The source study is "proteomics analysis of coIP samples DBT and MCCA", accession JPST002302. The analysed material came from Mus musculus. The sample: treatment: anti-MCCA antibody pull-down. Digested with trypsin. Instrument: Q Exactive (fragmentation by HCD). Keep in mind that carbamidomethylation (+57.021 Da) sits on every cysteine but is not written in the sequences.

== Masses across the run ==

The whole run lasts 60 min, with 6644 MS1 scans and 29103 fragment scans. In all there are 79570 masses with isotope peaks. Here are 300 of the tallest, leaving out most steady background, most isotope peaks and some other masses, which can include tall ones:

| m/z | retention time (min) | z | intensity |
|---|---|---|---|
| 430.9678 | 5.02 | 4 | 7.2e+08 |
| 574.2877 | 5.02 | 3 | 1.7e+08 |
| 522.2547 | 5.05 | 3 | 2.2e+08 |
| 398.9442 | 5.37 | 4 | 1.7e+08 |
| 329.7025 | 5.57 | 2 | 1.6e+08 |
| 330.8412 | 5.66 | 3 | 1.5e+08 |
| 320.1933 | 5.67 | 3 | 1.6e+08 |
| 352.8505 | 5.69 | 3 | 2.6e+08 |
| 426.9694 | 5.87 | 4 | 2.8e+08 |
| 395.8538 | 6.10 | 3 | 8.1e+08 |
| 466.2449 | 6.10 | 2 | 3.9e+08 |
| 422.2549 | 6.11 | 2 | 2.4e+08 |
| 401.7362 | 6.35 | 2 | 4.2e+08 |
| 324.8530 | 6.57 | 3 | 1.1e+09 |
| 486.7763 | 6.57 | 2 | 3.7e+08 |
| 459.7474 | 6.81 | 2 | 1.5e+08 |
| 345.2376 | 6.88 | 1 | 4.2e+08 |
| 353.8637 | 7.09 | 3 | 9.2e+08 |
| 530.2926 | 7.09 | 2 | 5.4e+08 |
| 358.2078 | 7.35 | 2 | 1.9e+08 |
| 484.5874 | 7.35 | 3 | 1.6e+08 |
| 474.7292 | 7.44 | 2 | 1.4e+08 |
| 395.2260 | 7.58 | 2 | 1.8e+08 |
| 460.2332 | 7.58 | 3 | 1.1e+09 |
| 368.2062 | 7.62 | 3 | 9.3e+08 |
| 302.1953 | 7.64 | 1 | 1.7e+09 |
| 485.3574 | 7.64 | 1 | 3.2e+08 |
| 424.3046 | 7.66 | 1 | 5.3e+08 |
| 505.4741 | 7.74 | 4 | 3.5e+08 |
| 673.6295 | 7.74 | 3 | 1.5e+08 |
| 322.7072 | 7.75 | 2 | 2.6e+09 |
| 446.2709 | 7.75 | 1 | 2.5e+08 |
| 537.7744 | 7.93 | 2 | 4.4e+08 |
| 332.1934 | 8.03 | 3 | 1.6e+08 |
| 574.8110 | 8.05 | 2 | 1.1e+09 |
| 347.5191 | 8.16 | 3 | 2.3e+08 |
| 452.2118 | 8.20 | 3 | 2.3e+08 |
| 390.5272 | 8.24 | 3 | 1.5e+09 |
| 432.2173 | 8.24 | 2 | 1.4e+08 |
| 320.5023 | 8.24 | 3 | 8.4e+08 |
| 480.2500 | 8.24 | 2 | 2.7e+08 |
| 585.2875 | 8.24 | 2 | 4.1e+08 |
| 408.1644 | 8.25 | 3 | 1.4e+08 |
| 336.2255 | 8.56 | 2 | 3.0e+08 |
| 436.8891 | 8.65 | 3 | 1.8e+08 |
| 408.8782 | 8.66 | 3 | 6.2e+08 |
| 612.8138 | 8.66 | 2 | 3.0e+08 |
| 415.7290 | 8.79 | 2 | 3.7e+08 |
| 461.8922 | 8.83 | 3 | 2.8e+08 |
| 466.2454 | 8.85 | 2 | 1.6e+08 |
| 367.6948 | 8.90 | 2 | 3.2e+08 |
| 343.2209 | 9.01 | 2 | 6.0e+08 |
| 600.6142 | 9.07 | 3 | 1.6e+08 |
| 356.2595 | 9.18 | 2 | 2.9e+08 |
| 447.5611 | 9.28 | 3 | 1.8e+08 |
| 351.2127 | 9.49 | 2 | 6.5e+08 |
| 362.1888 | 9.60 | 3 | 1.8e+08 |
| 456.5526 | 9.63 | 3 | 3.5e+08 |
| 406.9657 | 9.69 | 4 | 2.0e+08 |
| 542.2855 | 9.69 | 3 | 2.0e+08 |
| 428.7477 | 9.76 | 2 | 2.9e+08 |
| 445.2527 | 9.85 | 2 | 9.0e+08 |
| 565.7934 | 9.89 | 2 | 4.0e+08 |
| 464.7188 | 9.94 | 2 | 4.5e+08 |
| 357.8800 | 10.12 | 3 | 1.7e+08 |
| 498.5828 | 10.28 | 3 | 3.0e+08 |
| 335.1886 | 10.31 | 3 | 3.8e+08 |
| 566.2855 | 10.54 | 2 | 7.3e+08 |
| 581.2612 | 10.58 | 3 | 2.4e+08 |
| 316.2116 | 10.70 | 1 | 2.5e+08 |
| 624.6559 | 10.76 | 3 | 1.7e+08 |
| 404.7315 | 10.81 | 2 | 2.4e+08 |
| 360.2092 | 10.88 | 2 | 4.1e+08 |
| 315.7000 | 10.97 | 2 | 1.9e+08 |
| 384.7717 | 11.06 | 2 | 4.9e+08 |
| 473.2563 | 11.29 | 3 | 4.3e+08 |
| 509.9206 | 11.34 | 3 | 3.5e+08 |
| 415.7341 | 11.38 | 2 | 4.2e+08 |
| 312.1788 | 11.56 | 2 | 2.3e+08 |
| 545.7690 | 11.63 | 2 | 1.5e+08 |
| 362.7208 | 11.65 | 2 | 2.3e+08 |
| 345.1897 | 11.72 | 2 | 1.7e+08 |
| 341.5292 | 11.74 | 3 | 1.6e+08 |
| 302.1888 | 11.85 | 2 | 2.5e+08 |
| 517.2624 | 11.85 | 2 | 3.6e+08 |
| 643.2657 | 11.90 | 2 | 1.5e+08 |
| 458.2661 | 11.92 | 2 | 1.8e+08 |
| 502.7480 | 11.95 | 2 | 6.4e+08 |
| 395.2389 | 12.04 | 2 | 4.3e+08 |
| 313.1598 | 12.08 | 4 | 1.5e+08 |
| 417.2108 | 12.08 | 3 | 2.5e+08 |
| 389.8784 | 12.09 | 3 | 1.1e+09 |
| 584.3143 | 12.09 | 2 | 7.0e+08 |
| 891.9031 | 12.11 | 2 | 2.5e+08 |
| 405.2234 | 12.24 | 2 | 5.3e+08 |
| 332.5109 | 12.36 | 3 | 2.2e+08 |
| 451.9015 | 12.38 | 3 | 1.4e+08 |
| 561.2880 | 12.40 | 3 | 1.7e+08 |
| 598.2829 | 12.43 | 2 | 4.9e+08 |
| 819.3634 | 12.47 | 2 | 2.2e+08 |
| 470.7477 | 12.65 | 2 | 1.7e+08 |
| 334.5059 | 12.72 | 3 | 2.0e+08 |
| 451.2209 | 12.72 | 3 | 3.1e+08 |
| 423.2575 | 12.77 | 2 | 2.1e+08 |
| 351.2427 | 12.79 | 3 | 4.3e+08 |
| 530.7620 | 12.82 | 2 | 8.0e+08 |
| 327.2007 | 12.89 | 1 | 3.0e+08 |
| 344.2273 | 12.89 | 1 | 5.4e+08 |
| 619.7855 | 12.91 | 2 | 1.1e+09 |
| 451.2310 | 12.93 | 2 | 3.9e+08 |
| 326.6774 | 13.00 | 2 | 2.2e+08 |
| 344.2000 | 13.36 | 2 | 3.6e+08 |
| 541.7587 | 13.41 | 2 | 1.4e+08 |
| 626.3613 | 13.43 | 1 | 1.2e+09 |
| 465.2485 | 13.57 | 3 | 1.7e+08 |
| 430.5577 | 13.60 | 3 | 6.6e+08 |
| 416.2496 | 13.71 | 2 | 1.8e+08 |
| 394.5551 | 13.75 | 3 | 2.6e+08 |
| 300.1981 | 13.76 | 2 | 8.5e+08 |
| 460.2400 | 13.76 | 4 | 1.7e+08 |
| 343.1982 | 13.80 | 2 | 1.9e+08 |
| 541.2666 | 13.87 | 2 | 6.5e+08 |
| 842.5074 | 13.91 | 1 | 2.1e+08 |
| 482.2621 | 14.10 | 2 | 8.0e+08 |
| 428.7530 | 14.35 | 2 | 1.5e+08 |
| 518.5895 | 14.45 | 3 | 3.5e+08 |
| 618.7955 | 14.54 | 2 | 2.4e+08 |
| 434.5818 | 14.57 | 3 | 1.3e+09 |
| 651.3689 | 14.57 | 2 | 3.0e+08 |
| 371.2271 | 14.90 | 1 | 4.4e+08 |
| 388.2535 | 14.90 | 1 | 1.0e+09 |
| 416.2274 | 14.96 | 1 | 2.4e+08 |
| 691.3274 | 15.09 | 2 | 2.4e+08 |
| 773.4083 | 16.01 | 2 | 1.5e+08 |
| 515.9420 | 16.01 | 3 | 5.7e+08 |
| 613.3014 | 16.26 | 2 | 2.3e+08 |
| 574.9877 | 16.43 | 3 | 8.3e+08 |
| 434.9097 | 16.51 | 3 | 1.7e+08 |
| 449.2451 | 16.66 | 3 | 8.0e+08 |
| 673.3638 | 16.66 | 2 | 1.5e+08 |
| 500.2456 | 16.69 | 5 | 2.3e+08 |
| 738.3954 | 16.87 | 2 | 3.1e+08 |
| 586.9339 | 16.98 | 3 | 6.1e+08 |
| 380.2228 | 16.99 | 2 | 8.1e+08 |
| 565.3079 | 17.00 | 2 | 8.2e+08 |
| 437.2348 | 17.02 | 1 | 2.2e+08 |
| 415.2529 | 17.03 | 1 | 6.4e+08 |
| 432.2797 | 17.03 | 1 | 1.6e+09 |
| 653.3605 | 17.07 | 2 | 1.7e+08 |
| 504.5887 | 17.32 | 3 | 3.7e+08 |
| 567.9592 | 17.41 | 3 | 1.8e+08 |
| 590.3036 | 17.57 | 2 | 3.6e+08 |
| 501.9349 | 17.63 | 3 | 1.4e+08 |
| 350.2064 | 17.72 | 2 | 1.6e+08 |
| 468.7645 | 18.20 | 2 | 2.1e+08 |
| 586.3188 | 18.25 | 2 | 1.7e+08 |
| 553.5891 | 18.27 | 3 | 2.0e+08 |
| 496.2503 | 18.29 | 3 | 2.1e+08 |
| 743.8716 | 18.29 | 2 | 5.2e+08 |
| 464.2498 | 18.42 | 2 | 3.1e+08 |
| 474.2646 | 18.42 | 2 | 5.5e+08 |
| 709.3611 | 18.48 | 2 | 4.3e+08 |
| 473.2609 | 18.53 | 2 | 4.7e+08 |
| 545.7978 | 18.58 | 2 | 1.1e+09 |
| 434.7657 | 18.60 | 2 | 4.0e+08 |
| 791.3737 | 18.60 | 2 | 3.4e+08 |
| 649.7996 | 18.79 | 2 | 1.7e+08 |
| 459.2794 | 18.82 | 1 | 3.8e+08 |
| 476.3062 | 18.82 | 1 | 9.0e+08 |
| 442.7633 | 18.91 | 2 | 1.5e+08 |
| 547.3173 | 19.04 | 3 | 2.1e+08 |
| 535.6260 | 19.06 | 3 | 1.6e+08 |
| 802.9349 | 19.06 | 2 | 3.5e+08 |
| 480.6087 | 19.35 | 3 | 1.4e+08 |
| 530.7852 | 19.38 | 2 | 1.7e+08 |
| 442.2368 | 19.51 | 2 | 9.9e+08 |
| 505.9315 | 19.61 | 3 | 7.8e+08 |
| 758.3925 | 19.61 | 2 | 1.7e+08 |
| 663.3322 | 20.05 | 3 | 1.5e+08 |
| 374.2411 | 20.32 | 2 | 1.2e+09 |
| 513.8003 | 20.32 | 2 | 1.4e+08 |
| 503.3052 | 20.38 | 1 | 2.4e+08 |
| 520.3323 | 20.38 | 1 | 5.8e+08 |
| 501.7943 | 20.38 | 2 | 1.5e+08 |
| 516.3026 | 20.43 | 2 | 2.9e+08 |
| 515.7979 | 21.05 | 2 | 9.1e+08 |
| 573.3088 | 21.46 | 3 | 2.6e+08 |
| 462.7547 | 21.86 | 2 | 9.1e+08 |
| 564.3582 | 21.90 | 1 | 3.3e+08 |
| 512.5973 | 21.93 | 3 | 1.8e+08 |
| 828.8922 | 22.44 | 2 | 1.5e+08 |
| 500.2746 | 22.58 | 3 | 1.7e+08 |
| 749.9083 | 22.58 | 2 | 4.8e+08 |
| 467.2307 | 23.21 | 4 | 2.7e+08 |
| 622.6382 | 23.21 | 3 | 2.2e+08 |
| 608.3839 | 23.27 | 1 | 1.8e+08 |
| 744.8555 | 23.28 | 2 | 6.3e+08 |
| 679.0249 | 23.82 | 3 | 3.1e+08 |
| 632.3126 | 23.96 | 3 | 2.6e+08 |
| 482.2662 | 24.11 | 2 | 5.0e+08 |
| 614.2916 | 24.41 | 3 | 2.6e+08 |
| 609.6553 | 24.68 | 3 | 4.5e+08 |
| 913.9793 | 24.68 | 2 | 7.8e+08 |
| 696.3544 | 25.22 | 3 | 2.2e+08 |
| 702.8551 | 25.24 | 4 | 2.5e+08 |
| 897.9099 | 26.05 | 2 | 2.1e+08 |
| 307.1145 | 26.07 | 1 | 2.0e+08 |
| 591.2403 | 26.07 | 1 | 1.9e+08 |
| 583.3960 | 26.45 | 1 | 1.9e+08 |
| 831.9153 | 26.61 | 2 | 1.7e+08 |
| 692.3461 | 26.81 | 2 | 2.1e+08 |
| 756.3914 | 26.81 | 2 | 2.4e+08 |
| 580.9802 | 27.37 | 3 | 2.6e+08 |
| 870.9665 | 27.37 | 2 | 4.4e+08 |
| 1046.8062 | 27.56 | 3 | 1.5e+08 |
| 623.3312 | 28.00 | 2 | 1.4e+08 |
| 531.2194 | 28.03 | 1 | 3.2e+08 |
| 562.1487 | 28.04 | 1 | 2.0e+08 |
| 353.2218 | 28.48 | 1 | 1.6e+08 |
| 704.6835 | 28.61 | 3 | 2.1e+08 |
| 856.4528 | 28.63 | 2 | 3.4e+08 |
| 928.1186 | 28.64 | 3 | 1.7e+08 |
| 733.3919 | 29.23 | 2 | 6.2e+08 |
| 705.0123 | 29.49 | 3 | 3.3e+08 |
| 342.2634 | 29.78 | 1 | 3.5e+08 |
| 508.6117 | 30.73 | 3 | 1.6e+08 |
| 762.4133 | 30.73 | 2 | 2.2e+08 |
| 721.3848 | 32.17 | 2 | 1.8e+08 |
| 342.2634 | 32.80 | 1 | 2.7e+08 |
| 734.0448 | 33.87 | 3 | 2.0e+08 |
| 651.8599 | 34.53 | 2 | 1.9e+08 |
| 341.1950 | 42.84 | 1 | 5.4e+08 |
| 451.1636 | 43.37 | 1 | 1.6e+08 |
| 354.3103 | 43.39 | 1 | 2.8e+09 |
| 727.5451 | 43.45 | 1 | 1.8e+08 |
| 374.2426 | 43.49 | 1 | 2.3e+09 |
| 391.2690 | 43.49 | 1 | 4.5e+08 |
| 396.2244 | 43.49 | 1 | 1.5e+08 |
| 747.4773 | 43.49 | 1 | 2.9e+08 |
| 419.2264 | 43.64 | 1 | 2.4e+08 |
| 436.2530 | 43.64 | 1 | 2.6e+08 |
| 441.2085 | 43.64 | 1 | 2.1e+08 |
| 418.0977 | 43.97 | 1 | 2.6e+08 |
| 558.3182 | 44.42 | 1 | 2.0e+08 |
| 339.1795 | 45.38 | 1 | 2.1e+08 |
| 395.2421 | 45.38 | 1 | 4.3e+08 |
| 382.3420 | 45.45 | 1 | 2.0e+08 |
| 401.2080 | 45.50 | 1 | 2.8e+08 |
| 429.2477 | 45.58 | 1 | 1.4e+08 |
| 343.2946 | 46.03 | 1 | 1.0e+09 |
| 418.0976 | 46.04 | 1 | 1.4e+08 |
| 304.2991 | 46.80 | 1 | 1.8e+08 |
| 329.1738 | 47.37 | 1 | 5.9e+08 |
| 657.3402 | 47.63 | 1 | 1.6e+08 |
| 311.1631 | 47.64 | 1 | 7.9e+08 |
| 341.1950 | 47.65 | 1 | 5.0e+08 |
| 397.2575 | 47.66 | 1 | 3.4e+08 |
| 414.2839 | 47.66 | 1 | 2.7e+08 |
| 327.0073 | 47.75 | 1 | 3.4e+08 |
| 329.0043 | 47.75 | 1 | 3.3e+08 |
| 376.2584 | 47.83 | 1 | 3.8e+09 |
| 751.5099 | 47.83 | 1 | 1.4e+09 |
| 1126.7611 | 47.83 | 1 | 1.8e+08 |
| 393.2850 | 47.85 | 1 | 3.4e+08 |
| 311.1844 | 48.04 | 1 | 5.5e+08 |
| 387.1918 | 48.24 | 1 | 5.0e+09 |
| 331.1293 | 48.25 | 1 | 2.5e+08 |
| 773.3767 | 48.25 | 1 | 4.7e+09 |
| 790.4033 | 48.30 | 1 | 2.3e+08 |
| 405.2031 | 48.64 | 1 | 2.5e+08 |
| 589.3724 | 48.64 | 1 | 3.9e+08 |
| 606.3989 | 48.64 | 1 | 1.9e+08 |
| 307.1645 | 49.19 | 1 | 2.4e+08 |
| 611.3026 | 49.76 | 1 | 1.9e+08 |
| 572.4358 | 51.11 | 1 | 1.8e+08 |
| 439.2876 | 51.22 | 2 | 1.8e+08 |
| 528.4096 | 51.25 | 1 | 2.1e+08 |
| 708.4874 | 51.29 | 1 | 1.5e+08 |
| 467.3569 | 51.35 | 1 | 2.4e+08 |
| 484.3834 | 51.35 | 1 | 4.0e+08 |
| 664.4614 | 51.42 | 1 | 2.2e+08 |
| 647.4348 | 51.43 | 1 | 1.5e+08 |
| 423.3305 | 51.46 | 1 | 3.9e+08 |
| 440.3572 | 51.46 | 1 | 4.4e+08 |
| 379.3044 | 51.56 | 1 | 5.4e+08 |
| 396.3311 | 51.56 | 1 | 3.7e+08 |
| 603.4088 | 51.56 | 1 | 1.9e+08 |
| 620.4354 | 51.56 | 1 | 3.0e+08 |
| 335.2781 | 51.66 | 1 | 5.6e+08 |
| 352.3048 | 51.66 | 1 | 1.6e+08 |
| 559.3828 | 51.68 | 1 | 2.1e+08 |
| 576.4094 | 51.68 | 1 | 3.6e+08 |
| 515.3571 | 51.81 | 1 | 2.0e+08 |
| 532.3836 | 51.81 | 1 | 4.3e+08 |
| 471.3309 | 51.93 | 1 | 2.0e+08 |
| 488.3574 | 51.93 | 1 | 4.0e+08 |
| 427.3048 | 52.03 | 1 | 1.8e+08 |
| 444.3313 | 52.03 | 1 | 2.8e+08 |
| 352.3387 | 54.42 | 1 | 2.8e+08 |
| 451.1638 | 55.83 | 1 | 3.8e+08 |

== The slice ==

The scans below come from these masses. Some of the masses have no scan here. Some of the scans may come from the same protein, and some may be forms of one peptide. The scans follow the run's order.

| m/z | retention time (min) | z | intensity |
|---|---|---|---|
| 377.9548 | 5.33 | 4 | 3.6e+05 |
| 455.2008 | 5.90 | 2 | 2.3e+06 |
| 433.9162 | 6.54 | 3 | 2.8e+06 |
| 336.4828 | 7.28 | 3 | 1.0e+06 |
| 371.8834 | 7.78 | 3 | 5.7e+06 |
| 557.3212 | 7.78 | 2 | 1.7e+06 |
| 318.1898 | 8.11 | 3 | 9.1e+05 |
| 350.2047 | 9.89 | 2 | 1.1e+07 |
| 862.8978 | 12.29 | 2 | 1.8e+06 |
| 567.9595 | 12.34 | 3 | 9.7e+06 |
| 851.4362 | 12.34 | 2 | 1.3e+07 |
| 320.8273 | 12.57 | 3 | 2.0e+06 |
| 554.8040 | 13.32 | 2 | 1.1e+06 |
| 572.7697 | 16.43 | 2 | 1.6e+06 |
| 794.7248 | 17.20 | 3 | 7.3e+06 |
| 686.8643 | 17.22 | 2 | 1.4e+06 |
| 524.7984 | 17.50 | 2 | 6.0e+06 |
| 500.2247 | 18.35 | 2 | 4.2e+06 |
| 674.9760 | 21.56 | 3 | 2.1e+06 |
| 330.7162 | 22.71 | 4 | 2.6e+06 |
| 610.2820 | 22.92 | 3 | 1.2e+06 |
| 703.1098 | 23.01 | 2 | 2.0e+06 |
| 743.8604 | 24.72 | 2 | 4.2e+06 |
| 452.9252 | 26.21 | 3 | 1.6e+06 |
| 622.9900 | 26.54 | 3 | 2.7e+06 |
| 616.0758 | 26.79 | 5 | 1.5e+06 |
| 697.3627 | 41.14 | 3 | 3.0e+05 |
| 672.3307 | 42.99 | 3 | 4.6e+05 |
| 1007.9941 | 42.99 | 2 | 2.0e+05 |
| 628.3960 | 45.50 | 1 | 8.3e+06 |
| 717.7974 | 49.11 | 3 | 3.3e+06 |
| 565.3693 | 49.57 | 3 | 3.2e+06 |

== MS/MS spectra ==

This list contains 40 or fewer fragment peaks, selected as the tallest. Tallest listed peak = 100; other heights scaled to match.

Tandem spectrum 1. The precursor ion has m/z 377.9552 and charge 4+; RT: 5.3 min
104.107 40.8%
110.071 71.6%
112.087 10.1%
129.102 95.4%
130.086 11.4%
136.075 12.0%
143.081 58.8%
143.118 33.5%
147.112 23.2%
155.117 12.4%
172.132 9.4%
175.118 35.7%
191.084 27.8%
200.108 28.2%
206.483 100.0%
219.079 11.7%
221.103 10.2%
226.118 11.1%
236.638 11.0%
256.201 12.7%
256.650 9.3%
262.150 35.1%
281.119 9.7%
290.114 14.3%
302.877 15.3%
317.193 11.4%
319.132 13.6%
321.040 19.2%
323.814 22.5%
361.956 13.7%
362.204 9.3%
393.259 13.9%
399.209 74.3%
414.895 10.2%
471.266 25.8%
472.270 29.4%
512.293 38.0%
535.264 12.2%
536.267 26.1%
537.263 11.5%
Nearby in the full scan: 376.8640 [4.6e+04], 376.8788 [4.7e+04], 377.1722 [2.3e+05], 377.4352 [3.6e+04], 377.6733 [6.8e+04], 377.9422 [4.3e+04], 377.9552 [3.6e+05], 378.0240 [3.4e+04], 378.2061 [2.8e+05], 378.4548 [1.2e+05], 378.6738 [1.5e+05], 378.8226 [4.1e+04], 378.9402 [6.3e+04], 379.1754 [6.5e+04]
Annotation: y1 +R (175.118), y2 +S (262.150), y3 +H (399.209), y3²⁺ (200.108), y4 +I (512.293), y4²⁺ (256.650), b2 +LK(+14.02) (256.201), b3 +H (393.259), p-CH4SO⁴⁺ (361.956), imm H (110.071), imm R-NH3 (112.087), p-CH4SO⁴⁺ 13C (362.204)
Best hit: LK(+14.02)HM(+15.99)VDDKIHSR
Reliability: 55%
Could also be: LKHM(+15.99)VDD(+14.02)KIHSR 15%; LKHM(+15.99)VD(+14.02)DKIHSR 10%; LKHM(+15.99)VDDK(+14.02)IHSR 5%
Positional isomers that this scan does not fully resolve.

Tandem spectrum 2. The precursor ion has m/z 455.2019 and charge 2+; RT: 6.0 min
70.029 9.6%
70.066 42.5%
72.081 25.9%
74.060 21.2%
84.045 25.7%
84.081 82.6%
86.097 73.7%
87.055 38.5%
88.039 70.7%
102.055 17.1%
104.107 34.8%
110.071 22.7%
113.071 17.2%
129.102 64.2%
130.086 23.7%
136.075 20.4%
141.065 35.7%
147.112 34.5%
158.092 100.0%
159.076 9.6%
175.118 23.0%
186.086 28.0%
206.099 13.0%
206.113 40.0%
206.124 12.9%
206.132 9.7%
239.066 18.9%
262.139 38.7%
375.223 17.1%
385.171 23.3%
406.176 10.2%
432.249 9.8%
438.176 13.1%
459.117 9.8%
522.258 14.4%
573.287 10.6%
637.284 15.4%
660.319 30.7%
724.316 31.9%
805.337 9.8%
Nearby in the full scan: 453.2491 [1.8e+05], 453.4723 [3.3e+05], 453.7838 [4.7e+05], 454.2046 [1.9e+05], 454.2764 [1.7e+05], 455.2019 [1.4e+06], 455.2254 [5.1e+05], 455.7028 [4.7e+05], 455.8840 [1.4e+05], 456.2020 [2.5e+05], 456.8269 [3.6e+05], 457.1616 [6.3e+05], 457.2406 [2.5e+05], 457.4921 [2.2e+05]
Annotation: y1 +K (147.112), y2 +D (262.139), y3 +I (375.223), y4 +M(+15.99) (522.258), y5 +D (637.284), y6 +S (724.316), b2 +NA (186.086), y1-H2O (129.102), y1-NH3 (130.086), y5-CH4SO (573.287), y6-CH4SO (660.319), a1 (87.055), a2 (158.092), imm K-NH3 (84.081), imm L/I (86.097), imm D (88.039)
Best hit: NASDM(+15.99)IDK
Reliability: 99%
Could also be: nothing close

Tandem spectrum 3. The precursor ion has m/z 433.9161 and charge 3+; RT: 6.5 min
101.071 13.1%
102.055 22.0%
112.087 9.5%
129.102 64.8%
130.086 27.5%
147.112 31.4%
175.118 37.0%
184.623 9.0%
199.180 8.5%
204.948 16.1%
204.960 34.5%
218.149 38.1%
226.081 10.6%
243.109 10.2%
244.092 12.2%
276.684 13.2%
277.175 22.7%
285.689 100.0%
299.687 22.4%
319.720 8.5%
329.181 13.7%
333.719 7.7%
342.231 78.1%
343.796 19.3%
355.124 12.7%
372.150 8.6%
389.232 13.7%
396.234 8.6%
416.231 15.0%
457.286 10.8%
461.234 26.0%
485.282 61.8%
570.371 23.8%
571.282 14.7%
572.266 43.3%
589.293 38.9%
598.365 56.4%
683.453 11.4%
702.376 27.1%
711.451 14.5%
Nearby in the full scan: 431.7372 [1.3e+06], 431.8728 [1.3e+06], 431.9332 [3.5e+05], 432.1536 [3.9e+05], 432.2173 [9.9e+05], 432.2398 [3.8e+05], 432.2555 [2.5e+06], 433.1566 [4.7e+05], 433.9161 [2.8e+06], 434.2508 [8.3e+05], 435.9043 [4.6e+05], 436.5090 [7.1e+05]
Annotation: y1 +K (147.112), y2 +A (218.149), y4 +NE (461.234), y5 +Q (589.293), y6 +L (702.376), b4 (485.282), b5 +L (598.365), b5²⁺ (299.687), b6 +L (711.451), y1-H2O (129.102), y1-NH3 (130.086), y3-H2O (329.181), y5-H2O (571.282), y5-NH3 (572.266), a4 (457.286), a5 (570.371), a6 (683.453), int NE-H2O (226.081), int QN (243.109), int NE (244.092), int QNE (372.150), imm Q (101.071), imm E (102.055), imm R-NH3 (112.087)
Best hit: RKAELLQNEAK
Reliability: 99%
Could also be: nothing close

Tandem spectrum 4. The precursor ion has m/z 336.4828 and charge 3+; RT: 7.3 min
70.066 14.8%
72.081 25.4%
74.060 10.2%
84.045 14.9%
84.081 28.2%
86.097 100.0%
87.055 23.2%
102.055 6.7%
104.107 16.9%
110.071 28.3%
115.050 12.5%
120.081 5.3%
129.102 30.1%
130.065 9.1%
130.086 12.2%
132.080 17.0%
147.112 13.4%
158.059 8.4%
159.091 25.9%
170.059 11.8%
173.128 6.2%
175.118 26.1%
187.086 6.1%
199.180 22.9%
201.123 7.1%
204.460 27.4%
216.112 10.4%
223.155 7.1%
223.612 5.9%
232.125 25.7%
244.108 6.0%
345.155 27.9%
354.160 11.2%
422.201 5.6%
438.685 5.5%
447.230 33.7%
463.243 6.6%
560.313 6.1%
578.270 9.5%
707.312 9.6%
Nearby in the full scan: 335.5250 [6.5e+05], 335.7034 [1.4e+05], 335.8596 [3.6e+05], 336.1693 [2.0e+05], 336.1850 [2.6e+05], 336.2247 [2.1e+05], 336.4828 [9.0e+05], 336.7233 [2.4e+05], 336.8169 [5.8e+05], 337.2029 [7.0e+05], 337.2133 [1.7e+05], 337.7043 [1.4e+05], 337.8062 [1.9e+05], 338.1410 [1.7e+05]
Annotation: y1 +R (175.118), y3 +CK (463.243), y3²⁺ (232.125), y4 +D (578.270), y5 +E (707.312), y5²⁺ (354.160), b2 +GG (115.050), y3-NH3²⁺ (223.612), y5-H2O²⁺ (345.155), y6-NH3²⁺ (438.685), a2 (87.055), imm E-H2O (84.045), imm K-NH3 (84.081), imm E (102.055), imm W (159.091)
Best hit: GGWEDCKR
Reliability: 99%
Could also be: nothing close

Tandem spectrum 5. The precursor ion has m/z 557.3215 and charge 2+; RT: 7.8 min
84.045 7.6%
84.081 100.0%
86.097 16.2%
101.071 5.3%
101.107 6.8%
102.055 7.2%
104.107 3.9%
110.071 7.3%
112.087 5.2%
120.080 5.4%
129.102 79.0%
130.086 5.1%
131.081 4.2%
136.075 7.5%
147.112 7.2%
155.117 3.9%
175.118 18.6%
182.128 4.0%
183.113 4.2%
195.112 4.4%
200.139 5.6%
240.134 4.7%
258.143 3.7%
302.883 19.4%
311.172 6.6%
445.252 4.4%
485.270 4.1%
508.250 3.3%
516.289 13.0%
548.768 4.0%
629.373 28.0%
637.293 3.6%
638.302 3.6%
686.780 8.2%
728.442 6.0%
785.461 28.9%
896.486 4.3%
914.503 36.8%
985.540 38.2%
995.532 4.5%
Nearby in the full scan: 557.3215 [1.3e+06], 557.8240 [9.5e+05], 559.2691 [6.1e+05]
Annotation: y1 +R (175.118), y4 +AQA (445.252), y5 +A (516.289), y6 +L (629.373), y7 +V (728.442), y8 +G (785.461), y9 +E (914.503), y10 +A (985.540), b2 +KA (200.139), b5 +EGV (485.270), y9-H2O (896.486), b2-H2O (182.128), b2-NH3 (183.113), b3-H2O (311.172), a1 (101.107), imm E-H2O (84.045), imm K-NH3 (84.081), imm L/I (86.097), imm Q (101.071), imm E (102.055), imm R-NH3 (112.087)
Best hit: KAEGVLAAQAR
Reliability: 99%
Could also be: nothing close

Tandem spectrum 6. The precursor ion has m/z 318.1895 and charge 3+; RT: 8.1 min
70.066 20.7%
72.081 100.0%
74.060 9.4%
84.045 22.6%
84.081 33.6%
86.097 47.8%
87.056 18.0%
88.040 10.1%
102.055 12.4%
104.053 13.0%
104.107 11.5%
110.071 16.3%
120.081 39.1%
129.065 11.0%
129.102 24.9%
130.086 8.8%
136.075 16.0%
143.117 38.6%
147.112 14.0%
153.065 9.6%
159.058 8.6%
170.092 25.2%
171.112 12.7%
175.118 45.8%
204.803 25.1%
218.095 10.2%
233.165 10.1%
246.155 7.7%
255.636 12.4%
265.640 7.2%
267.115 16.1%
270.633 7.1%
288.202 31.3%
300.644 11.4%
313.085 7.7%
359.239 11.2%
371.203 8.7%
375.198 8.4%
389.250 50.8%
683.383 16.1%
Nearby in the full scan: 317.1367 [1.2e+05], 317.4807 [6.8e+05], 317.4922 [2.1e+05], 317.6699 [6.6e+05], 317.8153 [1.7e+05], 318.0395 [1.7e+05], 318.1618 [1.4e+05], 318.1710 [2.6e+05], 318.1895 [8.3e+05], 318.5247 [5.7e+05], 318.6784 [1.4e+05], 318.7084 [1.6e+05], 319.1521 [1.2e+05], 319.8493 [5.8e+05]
Annotation: y1 +K (147.112), y1²⁺ (74.060), y3 +HS (371.203), y7 (683.383), b2 +VA (171.112), y1-H2O (129.102), y1-NH3 (130.086), a2 (143.117), imm V (72.081), imm K-NH3 (84.081), imm L/I (86.097), imm H (110.071)
Best hit: VAVGAALHSK
Reliability: 90%
Could also be: nothing close

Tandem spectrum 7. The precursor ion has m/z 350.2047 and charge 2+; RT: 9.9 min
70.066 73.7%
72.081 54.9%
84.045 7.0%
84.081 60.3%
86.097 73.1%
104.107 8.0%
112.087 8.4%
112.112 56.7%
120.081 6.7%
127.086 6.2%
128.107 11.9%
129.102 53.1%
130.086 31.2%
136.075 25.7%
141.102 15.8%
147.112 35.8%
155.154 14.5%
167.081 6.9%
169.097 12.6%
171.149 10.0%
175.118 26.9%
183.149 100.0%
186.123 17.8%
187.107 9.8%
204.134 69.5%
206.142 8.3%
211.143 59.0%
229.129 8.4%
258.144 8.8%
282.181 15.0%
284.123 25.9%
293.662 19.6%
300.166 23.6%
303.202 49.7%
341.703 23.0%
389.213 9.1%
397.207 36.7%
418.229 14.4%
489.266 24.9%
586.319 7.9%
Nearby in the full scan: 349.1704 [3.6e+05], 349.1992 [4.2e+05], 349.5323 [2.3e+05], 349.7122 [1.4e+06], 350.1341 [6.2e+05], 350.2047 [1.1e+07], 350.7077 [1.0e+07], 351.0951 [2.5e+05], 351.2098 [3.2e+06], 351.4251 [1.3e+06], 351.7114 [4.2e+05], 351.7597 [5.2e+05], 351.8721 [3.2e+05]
Annotation: nothing assigned
Best hit: not identified

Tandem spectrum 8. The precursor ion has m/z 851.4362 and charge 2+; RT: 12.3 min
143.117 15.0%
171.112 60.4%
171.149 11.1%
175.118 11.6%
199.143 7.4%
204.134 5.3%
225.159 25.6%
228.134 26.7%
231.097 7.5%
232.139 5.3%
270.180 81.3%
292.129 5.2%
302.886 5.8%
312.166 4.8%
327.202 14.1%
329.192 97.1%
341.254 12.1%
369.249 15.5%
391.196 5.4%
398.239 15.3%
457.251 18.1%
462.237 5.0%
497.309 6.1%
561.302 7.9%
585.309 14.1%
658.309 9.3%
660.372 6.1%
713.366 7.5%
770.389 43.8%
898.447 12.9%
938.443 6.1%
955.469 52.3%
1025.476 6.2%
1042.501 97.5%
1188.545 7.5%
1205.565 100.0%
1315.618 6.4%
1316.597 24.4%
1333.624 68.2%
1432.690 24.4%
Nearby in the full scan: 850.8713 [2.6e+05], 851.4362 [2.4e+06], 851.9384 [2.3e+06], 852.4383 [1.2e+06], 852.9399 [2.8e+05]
Annotation: y1 +R (175.118), y2 +G (232.139), y3 +P (329.192), y4 +Q (457.251), y5 +Q (585.309), y6 +Q (713.366), y7 +G (770.389), y8 +Q (898.447), y9 +G (955.469), y10 +S (1042.501), y11 +Y (1205.565), y12 +Q (1333.624), y13 +V (1432.690), b2 +VA (171.112), b3 +V (270.180), b4 +V (369.249), b5 +Q (497.309), b6 +Y (660.372), y3-NH3 (312.166), y9-NH3 (938.443), y10-NH3 (1025.476), y11-NH3 (1188.545), y12-H2O (1315.618), y12-NH3 (1316.597), y12-H2O²⁺ (658.309), a2 (143.117), a4 (341.254), int VV-CO (171.149), int VV (199.143), int VQ (228.134), int QY (292.129), int VVQ (327.202), int VQY (391.196), int AVVQ (398.239)
Best hit: VAVVQYSGQGQQQPGR
Reliability: 99%
Could also be: nothing close

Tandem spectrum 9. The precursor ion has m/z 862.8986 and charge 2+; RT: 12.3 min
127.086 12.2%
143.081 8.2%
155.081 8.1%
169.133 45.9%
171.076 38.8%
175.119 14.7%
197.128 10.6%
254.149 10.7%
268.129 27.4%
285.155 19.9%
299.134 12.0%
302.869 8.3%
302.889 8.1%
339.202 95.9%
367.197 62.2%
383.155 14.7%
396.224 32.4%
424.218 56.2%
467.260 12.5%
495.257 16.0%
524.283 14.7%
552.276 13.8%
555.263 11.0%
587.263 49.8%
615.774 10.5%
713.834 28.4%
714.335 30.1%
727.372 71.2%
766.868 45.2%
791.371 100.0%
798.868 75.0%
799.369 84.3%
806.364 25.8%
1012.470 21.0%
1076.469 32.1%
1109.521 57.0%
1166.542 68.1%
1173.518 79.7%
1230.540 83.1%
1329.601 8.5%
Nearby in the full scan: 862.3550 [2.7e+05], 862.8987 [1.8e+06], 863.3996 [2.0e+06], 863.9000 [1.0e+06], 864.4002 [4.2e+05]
Annotation: y1 +R (175.119), y7 (791.371), y10 +P(+15.99)GD (1076.469), y11 +P (1173.518), y11²⁺ (587.263), y12 +G (1230.540), y12²⁺ (615.774), y13 +V (1329.601), y14²⁺ +P (713.834), y16²⁺ +P(+15.99)G (798.868), b4 (299.134), b6 +PV (495.257), b7 +G (552.276), y7-CH4SO (727.372), y10-CH4SO (1012.470), y11-CH4SO (1109.521), y11-CH4SO²⁺ (555.263), y12-CH4SO (1166.542), y16-CH4SO²⁺ (766.868), a6 (467.260), a7 (524.283), int GPV (254.149), int P(+15.99)GP (268.129), int P(+15.99)GPV (367.197), int PP(+15.99)GD (383.155), int P(+15.99)GPVG (424.218), y14²⁺ 13C (714.335), y16²⁺ 13C (799.369)
Best hit: GAP(+15.99)GPVGPP(+15.99)GDP(+15.99)GLM(+15.99)GER
Reliability: 40%
Could also be: nothing close

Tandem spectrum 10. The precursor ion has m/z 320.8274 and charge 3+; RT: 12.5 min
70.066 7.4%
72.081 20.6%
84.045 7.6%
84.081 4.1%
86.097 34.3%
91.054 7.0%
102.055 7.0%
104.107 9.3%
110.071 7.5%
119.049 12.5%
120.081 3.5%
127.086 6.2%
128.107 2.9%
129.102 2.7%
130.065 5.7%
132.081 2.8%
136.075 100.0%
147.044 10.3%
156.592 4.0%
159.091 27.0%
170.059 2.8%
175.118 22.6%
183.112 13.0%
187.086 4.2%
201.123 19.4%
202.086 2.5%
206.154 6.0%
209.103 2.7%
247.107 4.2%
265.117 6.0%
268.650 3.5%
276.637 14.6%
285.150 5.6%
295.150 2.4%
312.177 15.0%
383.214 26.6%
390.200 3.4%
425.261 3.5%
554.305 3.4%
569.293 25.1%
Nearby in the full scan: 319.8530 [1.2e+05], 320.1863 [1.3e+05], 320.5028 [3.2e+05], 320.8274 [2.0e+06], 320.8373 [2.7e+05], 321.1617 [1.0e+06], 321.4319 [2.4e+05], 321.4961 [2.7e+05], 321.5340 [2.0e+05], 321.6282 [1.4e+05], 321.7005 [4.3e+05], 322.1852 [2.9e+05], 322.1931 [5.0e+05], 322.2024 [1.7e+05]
Annotation: y1 +R (175.118), y2 +H (312.177), y2²⁺ (156.592), y3 +A (383.214), y4 +W (569.293), y4²⁺ (285.150), y2-NH3 (295.150), y4-NH3²⁺ (276.637), y6-H2O²⁺ (390.200), a2 (265.117), int AH (209.103), imm V (72.081), imm E-H2O (84.045), imm E (102.055), imm H (110.071), imm Y (136.075), imm W (159.091)
Best hit: YEVWAHR
Reliability: 98%
Could also be: nothing close

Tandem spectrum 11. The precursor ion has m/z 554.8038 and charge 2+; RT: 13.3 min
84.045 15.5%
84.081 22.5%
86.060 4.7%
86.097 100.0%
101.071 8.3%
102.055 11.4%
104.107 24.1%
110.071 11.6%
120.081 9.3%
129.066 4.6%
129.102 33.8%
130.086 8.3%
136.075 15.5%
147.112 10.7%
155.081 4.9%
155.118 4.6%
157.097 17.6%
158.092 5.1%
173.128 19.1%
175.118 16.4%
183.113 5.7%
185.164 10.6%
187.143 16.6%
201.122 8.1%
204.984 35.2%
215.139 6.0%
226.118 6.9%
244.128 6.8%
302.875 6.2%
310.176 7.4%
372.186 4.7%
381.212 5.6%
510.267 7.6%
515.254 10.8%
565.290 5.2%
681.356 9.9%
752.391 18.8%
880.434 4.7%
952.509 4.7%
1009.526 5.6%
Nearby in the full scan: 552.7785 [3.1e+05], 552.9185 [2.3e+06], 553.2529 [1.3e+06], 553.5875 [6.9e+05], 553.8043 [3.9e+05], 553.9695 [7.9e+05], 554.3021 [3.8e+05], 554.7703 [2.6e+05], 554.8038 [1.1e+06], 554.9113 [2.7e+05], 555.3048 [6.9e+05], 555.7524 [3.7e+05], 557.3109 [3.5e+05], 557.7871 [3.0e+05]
Annotation: y1 +K (147.112), y2 +Y (310.176), y3 +A (381.212), y6 +SNV (681.356), y7 +A (752.391), y9 +SL (952.509), y10 +G (1009.526), b2 +VG (157.097), b3 +S (244.128), y1-NH3 (130.086), b3-H2O (226.118), a2 (129.102), int SL-CO (173.128), int SL-H2O (183.113), int SL (201.122), int ASNV (372.186), imm K-NH3 (84.081), imm L/I (86.097), imm Y (136.075)
Best hit: VGSLASNVAYK
Reliability: 99%
Could also be: nothing close

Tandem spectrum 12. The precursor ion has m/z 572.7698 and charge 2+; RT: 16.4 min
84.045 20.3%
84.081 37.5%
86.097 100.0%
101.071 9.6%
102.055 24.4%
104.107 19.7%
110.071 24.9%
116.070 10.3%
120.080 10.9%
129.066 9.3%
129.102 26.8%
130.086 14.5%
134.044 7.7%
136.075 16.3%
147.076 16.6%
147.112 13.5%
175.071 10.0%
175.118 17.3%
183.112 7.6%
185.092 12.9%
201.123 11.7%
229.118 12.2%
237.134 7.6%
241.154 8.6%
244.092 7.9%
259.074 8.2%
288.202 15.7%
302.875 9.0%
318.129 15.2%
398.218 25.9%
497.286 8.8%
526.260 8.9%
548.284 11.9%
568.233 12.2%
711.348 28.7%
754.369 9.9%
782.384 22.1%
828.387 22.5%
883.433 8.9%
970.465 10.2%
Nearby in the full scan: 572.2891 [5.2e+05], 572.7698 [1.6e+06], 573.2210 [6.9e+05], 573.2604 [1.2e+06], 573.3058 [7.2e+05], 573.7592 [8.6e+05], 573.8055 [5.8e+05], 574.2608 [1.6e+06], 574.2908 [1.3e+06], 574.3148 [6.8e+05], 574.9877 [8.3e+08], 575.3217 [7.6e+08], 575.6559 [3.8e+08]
Annotation: y1 +R (175.118), y2 +L (288.202), y4 +ME (548.284), y5 +Y (711.348), y6 +A (782.384), y7 +T (883.433), y8 +S (970.465), b2 +SS (175.071), b3-H2O (244.092), a2 (147.076), imm E-H2O (84.045), imm L/I (86.097), imm E (102.055), imm Y (136.075)
Best hit: SSSTAYMELR
Reliability: 85%
Could also be: nothing close

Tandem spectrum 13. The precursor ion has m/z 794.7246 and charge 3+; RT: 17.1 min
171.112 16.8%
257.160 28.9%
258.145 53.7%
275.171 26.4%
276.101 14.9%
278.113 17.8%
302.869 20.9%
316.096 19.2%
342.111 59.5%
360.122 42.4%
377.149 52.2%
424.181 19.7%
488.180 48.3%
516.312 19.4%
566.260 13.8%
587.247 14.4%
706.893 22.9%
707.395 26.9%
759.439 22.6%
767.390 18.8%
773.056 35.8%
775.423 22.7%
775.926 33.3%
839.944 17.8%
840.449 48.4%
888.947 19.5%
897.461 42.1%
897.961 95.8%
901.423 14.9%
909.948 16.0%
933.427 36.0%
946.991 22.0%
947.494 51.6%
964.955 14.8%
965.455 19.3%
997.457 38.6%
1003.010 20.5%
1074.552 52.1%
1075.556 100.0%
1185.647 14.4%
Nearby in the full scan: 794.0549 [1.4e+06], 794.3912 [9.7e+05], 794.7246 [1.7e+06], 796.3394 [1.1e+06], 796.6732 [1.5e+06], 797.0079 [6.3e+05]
Annotation: y2 +QK (275.171), y6 (759.439), y12²⁺ (707.395), y13²⁺ +H (775.926), y14²⁺ +E (840.449), y15²⁺ +D (897.961), y16²⁺ +V (947.494), y2-NH3 (258.145), y15-H2O²⁺ (888.947), y17-NH3²⁺ (1003.010)
Best hit: QTMQVDEHARPQTTLEQ(+0.98)LQK
Reliability: 20%
Could also be: QTMQVDEHARPQ(+0.98)TTLEQLQK 20%
Positional isomers that this scan does not fully resolve.

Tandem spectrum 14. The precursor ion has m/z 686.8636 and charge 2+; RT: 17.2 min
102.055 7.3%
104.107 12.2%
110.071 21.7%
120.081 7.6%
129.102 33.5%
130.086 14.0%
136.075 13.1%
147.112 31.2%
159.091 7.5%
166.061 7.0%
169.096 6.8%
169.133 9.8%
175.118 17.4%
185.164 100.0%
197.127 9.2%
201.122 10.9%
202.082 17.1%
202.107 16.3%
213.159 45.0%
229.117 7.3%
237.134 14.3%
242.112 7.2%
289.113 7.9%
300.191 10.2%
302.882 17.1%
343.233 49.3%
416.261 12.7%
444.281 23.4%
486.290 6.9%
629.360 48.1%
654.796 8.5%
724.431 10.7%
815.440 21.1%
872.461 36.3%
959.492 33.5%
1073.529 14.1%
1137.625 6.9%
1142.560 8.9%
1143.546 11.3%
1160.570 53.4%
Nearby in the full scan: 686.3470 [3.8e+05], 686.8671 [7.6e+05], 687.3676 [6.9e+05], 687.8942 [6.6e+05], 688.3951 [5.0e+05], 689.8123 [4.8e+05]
Annotation: y1 +K (147.112), y3 +PV (343.233), y4 +T (444.281), y6 +GQ (629.360), y7 +W (815.440), y8 +G (872.461), y9 +S (959.492), y10 +N (1073.529), y11 +S (1160.570), b2 +VL (213.159), b3 +S (300.191), y1-H2O (129.102), y1-NH3 (130.086), y11-H2O (1142.560), y11-NH3 (1143.546), a2 (185.164), int PV-CO (169.133), int PV (197.127), int LS (201.122), int SN (202.082), int SNS (289.113), imm W (159.091)
Best hit: VLSNSGWGQTPVK
Reliability: 99%
Could also be: nothing close

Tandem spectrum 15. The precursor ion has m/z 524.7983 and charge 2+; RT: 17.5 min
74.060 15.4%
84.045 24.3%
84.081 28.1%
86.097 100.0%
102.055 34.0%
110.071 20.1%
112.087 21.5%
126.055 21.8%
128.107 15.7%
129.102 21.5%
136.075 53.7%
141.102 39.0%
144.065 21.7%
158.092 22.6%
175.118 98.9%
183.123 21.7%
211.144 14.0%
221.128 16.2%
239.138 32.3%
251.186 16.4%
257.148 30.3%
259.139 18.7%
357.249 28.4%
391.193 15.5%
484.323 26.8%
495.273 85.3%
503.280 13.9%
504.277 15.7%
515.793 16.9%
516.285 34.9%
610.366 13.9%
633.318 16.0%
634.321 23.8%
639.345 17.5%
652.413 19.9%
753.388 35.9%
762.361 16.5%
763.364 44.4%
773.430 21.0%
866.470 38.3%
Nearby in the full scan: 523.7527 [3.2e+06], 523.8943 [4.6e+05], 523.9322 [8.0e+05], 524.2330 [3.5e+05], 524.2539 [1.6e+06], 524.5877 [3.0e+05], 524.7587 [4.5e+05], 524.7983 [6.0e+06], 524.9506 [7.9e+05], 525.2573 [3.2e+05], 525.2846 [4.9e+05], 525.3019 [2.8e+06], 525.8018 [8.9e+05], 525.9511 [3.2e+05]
Annotation: y1 +R (175.118), y6 (773.430), y1-NH3 (158.092), b2-NH3 (259.139), p-H2O²⁺ (515.793), p-NH3²⁺ (516.285), imm E-H2O (84.045), imm K-NH3 (84.081), imm L/I (86.097), imm E (102.055), imm R-NH3 (112.087)
Best hit: KFREAIER
Reliability: 90%
Could also be: nothing close

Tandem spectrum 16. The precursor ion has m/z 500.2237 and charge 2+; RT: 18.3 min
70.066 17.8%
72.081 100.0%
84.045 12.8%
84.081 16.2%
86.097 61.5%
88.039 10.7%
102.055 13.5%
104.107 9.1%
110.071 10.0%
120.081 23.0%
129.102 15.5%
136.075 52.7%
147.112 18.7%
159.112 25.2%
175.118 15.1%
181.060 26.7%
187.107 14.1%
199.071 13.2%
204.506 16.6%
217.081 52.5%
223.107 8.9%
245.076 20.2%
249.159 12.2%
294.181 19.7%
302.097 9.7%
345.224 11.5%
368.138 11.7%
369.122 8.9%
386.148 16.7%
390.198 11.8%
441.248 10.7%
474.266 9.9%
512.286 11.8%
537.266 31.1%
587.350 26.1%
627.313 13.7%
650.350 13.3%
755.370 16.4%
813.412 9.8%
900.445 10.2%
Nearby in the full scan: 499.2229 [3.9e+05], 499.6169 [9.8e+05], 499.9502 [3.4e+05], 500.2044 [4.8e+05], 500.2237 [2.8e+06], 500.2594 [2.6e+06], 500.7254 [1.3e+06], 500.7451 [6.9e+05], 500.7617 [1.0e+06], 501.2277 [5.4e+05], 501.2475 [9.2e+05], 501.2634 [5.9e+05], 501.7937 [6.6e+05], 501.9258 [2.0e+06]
Annotation: y1 +K (147.112), y2 +F (294.181), y3 +F (441.248), y4 +A (512.286), y5 +N(+0.98) (627.313), y7 +GA (755.370), b2 +DE (245.076), b3 +G (302.097), y1-H2O (129.102), a1 (88.039), a2 (217.081), imm E-H2O (84.045), imm K-NH3 (84.081), imm E (102.055), imm F (120.081)
Best hit: DEGAN(+0.98)AFFK
Reliability: 99%
Could also be: nothing close

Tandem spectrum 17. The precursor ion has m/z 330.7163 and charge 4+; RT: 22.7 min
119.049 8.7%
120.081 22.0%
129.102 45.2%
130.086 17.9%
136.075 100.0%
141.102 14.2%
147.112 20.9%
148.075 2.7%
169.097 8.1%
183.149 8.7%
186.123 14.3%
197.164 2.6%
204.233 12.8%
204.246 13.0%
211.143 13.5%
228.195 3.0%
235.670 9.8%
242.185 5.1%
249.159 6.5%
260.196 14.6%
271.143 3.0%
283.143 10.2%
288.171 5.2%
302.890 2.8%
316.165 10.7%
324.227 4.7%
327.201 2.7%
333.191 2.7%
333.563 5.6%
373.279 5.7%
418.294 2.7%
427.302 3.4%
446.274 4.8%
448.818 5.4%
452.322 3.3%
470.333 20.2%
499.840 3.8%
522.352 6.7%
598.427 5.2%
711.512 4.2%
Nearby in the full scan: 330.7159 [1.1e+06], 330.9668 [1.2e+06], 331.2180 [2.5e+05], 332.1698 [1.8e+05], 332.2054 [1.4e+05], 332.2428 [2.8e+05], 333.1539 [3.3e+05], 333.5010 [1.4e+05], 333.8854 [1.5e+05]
Annotation: nothing assigned
Best hit: not identified

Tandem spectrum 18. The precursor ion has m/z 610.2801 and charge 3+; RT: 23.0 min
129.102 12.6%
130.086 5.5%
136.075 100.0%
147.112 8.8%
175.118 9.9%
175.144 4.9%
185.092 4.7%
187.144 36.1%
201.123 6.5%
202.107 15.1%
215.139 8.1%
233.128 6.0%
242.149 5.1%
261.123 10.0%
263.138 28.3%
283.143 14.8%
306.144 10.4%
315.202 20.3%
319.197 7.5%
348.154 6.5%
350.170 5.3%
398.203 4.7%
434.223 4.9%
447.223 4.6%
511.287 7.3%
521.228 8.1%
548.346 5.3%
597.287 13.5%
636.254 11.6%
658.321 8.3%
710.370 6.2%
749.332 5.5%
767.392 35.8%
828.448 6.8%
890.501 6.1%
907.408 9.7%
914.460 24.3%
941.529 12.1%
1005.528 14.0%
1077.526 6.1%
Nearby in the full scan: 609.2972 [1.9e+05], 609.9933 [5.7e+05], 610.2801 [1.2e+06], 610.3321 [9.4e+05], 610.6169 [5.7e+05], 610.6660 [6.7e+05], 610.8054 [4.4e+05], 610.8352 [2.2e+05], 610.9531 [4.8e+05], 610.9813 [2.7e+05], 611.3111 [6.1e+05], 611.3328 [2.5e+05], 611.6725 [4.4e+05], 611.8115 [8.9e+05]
Annotation: nothing assigned
Best hit: no confident match

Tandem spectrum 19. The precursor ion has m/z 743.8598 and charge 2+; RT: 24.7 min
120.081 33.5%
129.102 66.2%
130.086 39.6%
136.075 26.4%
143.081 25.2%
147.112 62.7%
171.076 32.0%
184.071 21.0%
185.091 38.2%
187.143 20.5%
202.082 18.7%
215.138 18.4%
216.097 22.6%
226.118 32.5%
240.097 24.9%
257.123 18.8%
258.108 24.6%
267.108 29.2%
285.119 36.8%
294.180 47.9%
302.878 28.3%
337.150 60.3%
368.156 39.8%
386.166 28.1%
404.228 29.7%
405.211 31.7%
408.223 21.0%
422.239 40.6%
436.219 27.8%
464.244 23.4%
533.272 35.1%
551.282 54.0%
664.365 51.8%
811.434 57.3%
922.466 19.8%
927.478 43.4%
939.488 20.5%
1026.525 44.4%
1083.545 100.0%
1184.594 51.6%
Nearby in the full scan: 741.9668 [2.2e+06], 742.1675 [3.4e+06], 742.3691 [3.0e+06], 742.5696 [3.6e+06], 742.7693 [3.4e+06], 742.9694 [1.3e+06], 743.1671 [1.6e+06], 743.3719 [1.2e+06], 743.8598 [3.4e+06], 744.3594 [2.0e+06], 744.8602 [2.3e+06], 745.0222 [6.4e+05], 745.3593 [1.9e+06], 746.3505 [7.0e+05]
Annotation: y1 +K (147.112), y2 +F (294.180), y3 +Q (422.239), y4 +E (551.282), y5 +L (664.365), y6 +F (811.434), y7 +Q (939.488), y8 +S (1026.525), y9 +G (1083.545), y10 +T (1184.594), b3 +GGS (202.082), y1-H2O (129.102), y1-NH3 (130.086), y3-H2O (404.228), y3-NH3 (405.211), y4-H2O (533.272), y7-NH3 (922.466), b3-H2O (184.071), b4-H2O (285.119), b5-H2O (386.166), int SQ (216.097), int EQ-H2O (240.097), int EQ (258.108), imm F (120.081)
Best hit: GGSTTGSQFLEQFK
Reliability: 99%
Could also be: nothing close

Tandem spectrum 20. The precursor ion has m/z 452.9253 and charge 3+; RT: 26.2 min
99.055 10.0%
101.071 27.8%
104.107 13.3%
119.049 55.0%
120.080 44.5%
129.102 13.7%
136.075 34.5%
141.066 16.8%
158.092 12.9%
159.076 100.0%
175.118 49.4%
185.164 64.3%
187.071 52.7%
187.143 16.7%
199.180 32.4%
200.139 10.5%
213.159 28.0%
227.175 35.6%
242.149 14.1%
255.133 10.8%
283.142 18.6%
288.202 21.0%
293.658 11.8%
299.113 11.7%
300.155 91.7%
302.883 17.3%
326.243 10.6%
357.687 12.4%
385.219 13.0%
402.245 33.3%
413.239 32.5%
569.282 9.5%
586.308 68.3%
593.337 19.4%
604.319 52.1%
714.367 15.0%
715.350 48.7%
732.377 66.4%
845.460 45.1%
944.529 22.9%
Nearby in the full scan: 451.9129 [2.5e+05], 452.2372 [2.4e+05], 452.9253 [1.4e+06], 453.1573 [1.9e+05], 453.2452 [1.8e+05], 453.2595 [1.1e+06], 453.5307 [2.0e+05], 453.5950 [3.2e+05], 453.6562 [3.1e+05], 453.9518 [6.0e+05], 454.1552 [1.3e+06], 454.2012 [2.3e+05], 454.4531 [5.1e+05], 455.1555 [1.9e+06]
Annotation: nothing assigned
Best hit: unknown

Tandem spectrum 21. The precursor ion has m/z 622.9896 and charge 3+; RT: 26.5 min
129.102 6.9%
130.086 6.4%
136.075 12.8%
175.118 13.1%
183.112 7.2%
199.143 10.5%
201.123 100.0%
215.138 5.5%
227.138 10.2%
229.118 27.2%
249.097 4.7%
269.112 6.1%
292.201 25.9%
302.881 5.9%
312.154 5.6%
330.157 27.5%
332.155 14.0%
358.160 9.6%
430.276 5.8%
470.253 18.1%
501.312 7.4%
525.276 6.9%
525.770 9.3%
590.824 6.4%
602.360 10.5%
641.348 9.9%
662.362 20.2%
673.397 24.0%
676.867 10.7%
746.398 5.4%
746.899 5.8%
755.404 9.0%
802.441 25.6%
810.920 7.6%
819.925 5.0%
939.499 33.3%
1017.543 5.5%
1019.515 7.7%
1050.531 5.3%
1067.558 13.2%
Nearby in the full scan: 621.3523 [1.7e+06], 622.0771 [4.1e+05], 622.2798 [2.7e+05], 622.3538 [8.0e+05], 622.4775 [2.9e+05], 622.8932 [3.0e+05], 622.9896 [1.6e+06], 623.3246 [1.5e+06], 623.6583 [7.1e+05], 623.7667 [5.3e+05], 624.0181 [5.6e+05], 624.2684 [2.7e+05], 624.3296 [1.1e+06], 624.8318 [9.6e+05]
Annotation: y1 +R (175.118), y7 (802.441), y8 +H (939.499), y8²⁺ (470.253), y9 +Q (1067.558), y10²⁺ +L (590.824), y12²⁺ +TA (676.867), b15²⁺ (810.920), y9-NH3 (1050.531), y9-H2O²⁺ (525.276), y9-NH3²⁺ (525.770), int EDL (358.160)
Best hit: LGDLDTALQHAKEDLAR with an M+1 precursor
Reliability: 40%
Could also be: LGDLDTALHQAKEDLAR with an M+1 precursor 35%
The order of two neighbouring residues is in doubt.

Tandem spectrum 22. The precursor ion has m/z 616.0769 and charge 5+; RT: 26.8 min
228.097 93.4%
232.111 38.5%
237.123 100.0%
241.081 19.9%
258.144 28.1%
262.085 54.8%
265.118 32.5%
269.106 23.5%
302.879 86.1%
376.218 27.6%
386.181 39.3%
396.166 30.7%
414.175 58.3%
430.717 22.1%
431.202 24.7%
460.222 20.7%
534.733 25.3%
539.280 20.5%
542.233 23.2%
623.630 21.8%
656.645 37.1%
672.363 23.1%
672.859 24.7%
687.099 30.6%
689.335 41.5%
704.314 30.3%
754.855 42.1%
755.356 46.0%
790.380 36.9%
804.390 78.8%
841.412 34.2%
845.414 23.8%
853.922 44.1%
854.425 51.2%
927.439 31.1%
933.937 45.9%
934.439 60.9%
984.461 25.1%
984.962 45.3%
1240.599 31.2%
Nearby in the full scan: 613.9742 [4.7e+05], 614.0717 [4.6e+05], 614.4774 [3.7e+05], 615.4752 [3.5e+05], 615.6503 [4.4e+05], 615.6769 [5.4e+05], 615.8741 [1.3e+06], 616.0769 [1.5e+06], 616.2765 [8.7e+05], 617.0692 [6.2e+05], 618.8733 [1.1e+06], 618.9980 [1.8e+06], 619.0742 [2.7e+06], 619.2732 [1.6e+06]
Annotation: y3 +TQK (376.218), y4 +Y (539.280), y6 +NH (790.380), y7 +H (927.439), y10 +EAL (1240.599), y11²⁺ +H (689.335), y12²⁺ +M (754.855), y13²⁺ +V (804.390), y2-NH3 (258.144), y12²⁺ 13C (755.356)
Best hit: SEW(+15.99)QRGDVFTCSVMHEALHNHYTQK
Reliability: 75%
Could also be: SEWQRGDVFTCSVM(+15.99)HEALHNHYTQK 15%
Positional isomers that this scan does not fully resolve.

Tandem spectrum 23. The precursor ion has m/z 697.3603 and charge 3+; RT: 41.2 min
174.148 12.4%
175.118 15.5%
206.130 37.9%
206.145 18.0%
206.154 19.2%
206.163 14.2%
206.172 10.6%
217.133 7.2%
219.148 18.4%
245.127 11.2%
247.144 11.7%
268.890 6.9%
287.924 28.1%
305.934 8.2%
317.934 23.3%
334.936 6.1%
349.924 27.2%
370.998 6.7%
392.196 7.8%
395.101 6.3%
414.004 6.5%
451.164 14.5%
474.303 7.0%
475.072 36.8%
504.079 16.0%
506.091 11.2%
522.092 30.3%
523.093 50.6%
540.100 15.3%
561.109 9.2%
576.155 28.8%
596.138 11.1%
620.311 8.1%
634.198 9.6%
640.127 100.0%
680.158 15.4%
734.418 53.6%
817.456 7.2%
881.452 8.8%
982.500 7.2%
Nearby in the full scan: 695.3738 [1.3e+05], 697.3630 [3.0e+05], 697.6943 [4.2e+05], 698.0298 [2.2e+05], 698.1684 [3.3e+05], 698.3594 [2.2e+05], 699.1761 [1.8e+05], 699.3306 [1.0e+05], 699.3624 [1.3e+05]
Annotation: y1 +R (175.118), y4 +SVI (474.303), y6 +PY (734.418), y7 +M(+15.99) (881.452), y8 +T (982.500), b2 +VF (247.144), b5 +Q(+0.98)PF (620.311), y7-CH4SO (817.456), a2 (219.148)
Best hit: VFQ(+0.98)PFFVELTM(+15.99)PYSVIR
Reliability: 80%
Could also be: nothing close

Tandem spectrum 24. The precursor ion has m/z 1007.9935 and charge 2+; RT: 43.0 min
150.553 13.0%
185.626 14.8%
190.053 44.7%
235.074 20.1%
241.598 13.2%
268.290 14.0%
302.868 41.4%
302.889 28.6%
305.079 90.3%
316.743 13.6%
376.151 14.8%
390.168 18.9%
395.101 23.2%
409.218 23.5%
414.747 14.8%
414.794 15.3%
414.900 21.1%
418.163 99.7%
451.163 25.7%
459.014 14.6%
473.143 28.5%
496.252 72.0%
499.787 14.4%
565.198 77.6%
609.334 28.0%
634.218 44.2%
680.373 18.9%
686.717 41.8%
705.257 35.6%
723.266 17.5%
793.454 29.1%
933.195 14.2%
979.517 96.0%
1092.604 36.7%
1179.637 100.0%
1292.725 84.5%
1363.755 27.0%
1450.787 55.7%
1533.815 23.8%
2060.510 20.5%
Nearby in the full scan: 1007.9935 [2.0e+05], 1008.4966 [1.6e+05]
Annotation: y3 +FSR (409.218), y4 +S (496.252), y5 +L (609.334), y6 +A (680.373), y7 +L (793.454), y9 +GE (979.517), y10 +L (1092.604), y11 +S (1179.637), y12 +L (1292.725), y13 +A (1363.755), y14 +S (1450.787), b1 +(+42.01)-M(+15.99) (190.053), b2 +D (305.079), b3 +L (418.163), b4 +M(+15.99) (565.198), b6 +SA (723.266), y15-CH4SO (1533.815), b5-H2O (634.218), b6-H2O (705.257), a3 (390.168), int M(+15.99)S (235.074), int DLM(+15.99) (376.151)
Best hit: (+42.01)-M(+15.99)DLM(+15.99)SALSLGELALSFSR
Reliability: 99%
Could also be: nothing close

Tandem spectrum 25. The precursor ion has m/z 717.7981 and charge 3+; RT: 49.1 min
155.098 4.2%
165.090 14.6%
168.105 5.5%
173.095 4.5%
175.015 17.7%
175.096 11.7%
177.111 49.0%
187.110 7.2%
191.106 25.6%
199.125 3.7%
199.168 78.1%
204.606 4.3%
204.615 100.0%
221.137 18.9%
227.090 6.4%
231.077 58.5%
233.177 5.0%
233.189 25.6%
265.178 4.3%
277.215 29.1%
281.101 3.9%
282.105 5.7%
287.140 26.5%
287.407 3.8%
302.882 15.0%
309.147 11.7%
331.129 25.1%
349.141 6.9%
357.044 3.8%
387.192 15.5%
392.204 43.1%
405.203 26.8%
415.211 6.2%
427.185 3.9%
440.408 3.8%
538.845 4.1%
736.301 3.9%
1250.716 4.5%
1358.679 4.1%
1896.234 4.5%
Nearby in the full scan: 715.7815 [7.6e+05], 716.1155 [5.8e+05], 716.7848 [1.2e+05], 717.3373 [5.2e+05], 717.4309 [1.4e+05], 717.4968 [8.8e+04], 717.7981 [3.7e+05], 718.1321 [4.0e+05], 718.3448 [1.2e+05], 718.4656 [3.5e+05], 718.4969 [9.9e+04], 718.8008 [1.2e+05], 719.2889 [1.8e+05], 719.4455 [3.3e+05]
Annotation: nothing assigned
Best hit: no peptide assigned

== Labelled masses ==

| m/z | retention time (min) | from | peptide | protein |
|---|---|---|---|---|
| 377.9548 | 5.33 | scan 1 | LK(+14.02)HM(+15.99)VDDKIHSR (site uncertain) | Polr2b |
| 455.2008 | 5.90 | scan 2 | NASDM(+15.99)IDK | Atp5f1c |
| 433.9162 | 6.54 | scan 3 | RKAELLQNEAK | Lamb1 |
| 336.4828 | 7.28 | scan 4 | GGWEDCKR | Tnrc6b |
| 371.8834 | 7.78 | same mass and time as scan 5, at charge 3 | KAEGVLAAQAR | Lamb2 |
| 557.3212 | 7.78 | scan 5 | KAEGVLAAQAR | Lamb2 |
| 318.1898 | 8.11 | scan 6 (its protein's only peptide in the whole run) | VAVGAALHSK | Sec31b (rests on one peptide) |
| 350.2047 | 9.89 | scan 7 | unknown | - |
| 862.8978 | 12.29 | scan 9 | GAP(+15.99)GPVGPP(+15.99)GDP(+15.99)GLM(+15.99)GER (only a guess) | Col6a1, if the peptide is right |
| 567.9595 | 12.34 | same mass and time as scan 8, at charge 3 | VAVVQYSGQGQQQPGR | Col6a1 |
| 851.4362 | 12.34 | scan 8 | VAVVQYSGQGQQQPGR | Col6a1 |
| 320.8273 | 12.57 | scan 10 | YEVWAHR | Man2c1 |
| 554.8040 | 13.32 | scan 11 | VGSLASNVAYK | Nrap |
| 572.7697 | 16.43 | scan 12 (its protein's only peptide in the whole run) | SSSTAYMELR | Igh (rests on one peptide) |
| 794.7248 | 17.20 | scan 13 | QTMQVDEHARPQTTLEQ(+0.98)LQK (only a guess) | Acaa2, if the peptide is right |
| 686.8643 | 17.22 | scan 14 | VLSNSGWGQTPVK | Tnrc6c |
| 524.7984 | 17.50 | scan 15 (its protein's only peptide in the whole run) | KFREAIER | Ribc1 (rests on one peptide) |
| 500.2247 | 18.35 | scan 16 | DEGAN(+0.98)AFFK | Slc25a4 |
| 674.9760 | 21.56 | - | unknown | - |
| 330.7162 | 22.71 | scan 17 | unknown | - |
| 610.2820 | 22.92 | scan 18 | unknown | - |
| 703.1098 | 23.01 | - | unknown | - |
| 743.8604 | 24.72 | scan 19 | GGSTTGSQFLEQFK | Ubap2l |
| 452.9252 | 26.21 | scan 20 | unknown | - |
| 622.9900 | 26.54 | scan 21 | LGDLDTALQHAKEDLAR with an M+1 precursor (only a guess) | - |
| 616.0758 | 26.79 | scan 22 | SEW(+15.99)QRGDVFTCSVMHEALHNHYTQK (site uncertain) | - |
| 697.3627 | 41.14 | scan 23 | VFQ(+0.98)PFFVELTM(+15.99)PYSVIR (uncertain) | A2M of Bos taurus, a contaminant, if the peptide is right |
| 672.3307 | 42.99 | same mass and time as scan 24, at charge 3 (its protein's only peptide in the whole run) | (+42.01)-M(+15.99)DLM(+15.99)SALSLGELALSFSR | Tmem38a (rests on one peptide) |
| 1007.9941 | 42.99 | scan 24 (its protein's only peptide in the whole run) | (+42.01)-M(+15.99)DLM(+15.99)SALSLGELALSFSR | Tmem38a (rests on one peptide) |
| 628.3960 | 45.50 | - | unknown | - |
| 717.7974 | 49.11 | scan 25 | unknown | - |
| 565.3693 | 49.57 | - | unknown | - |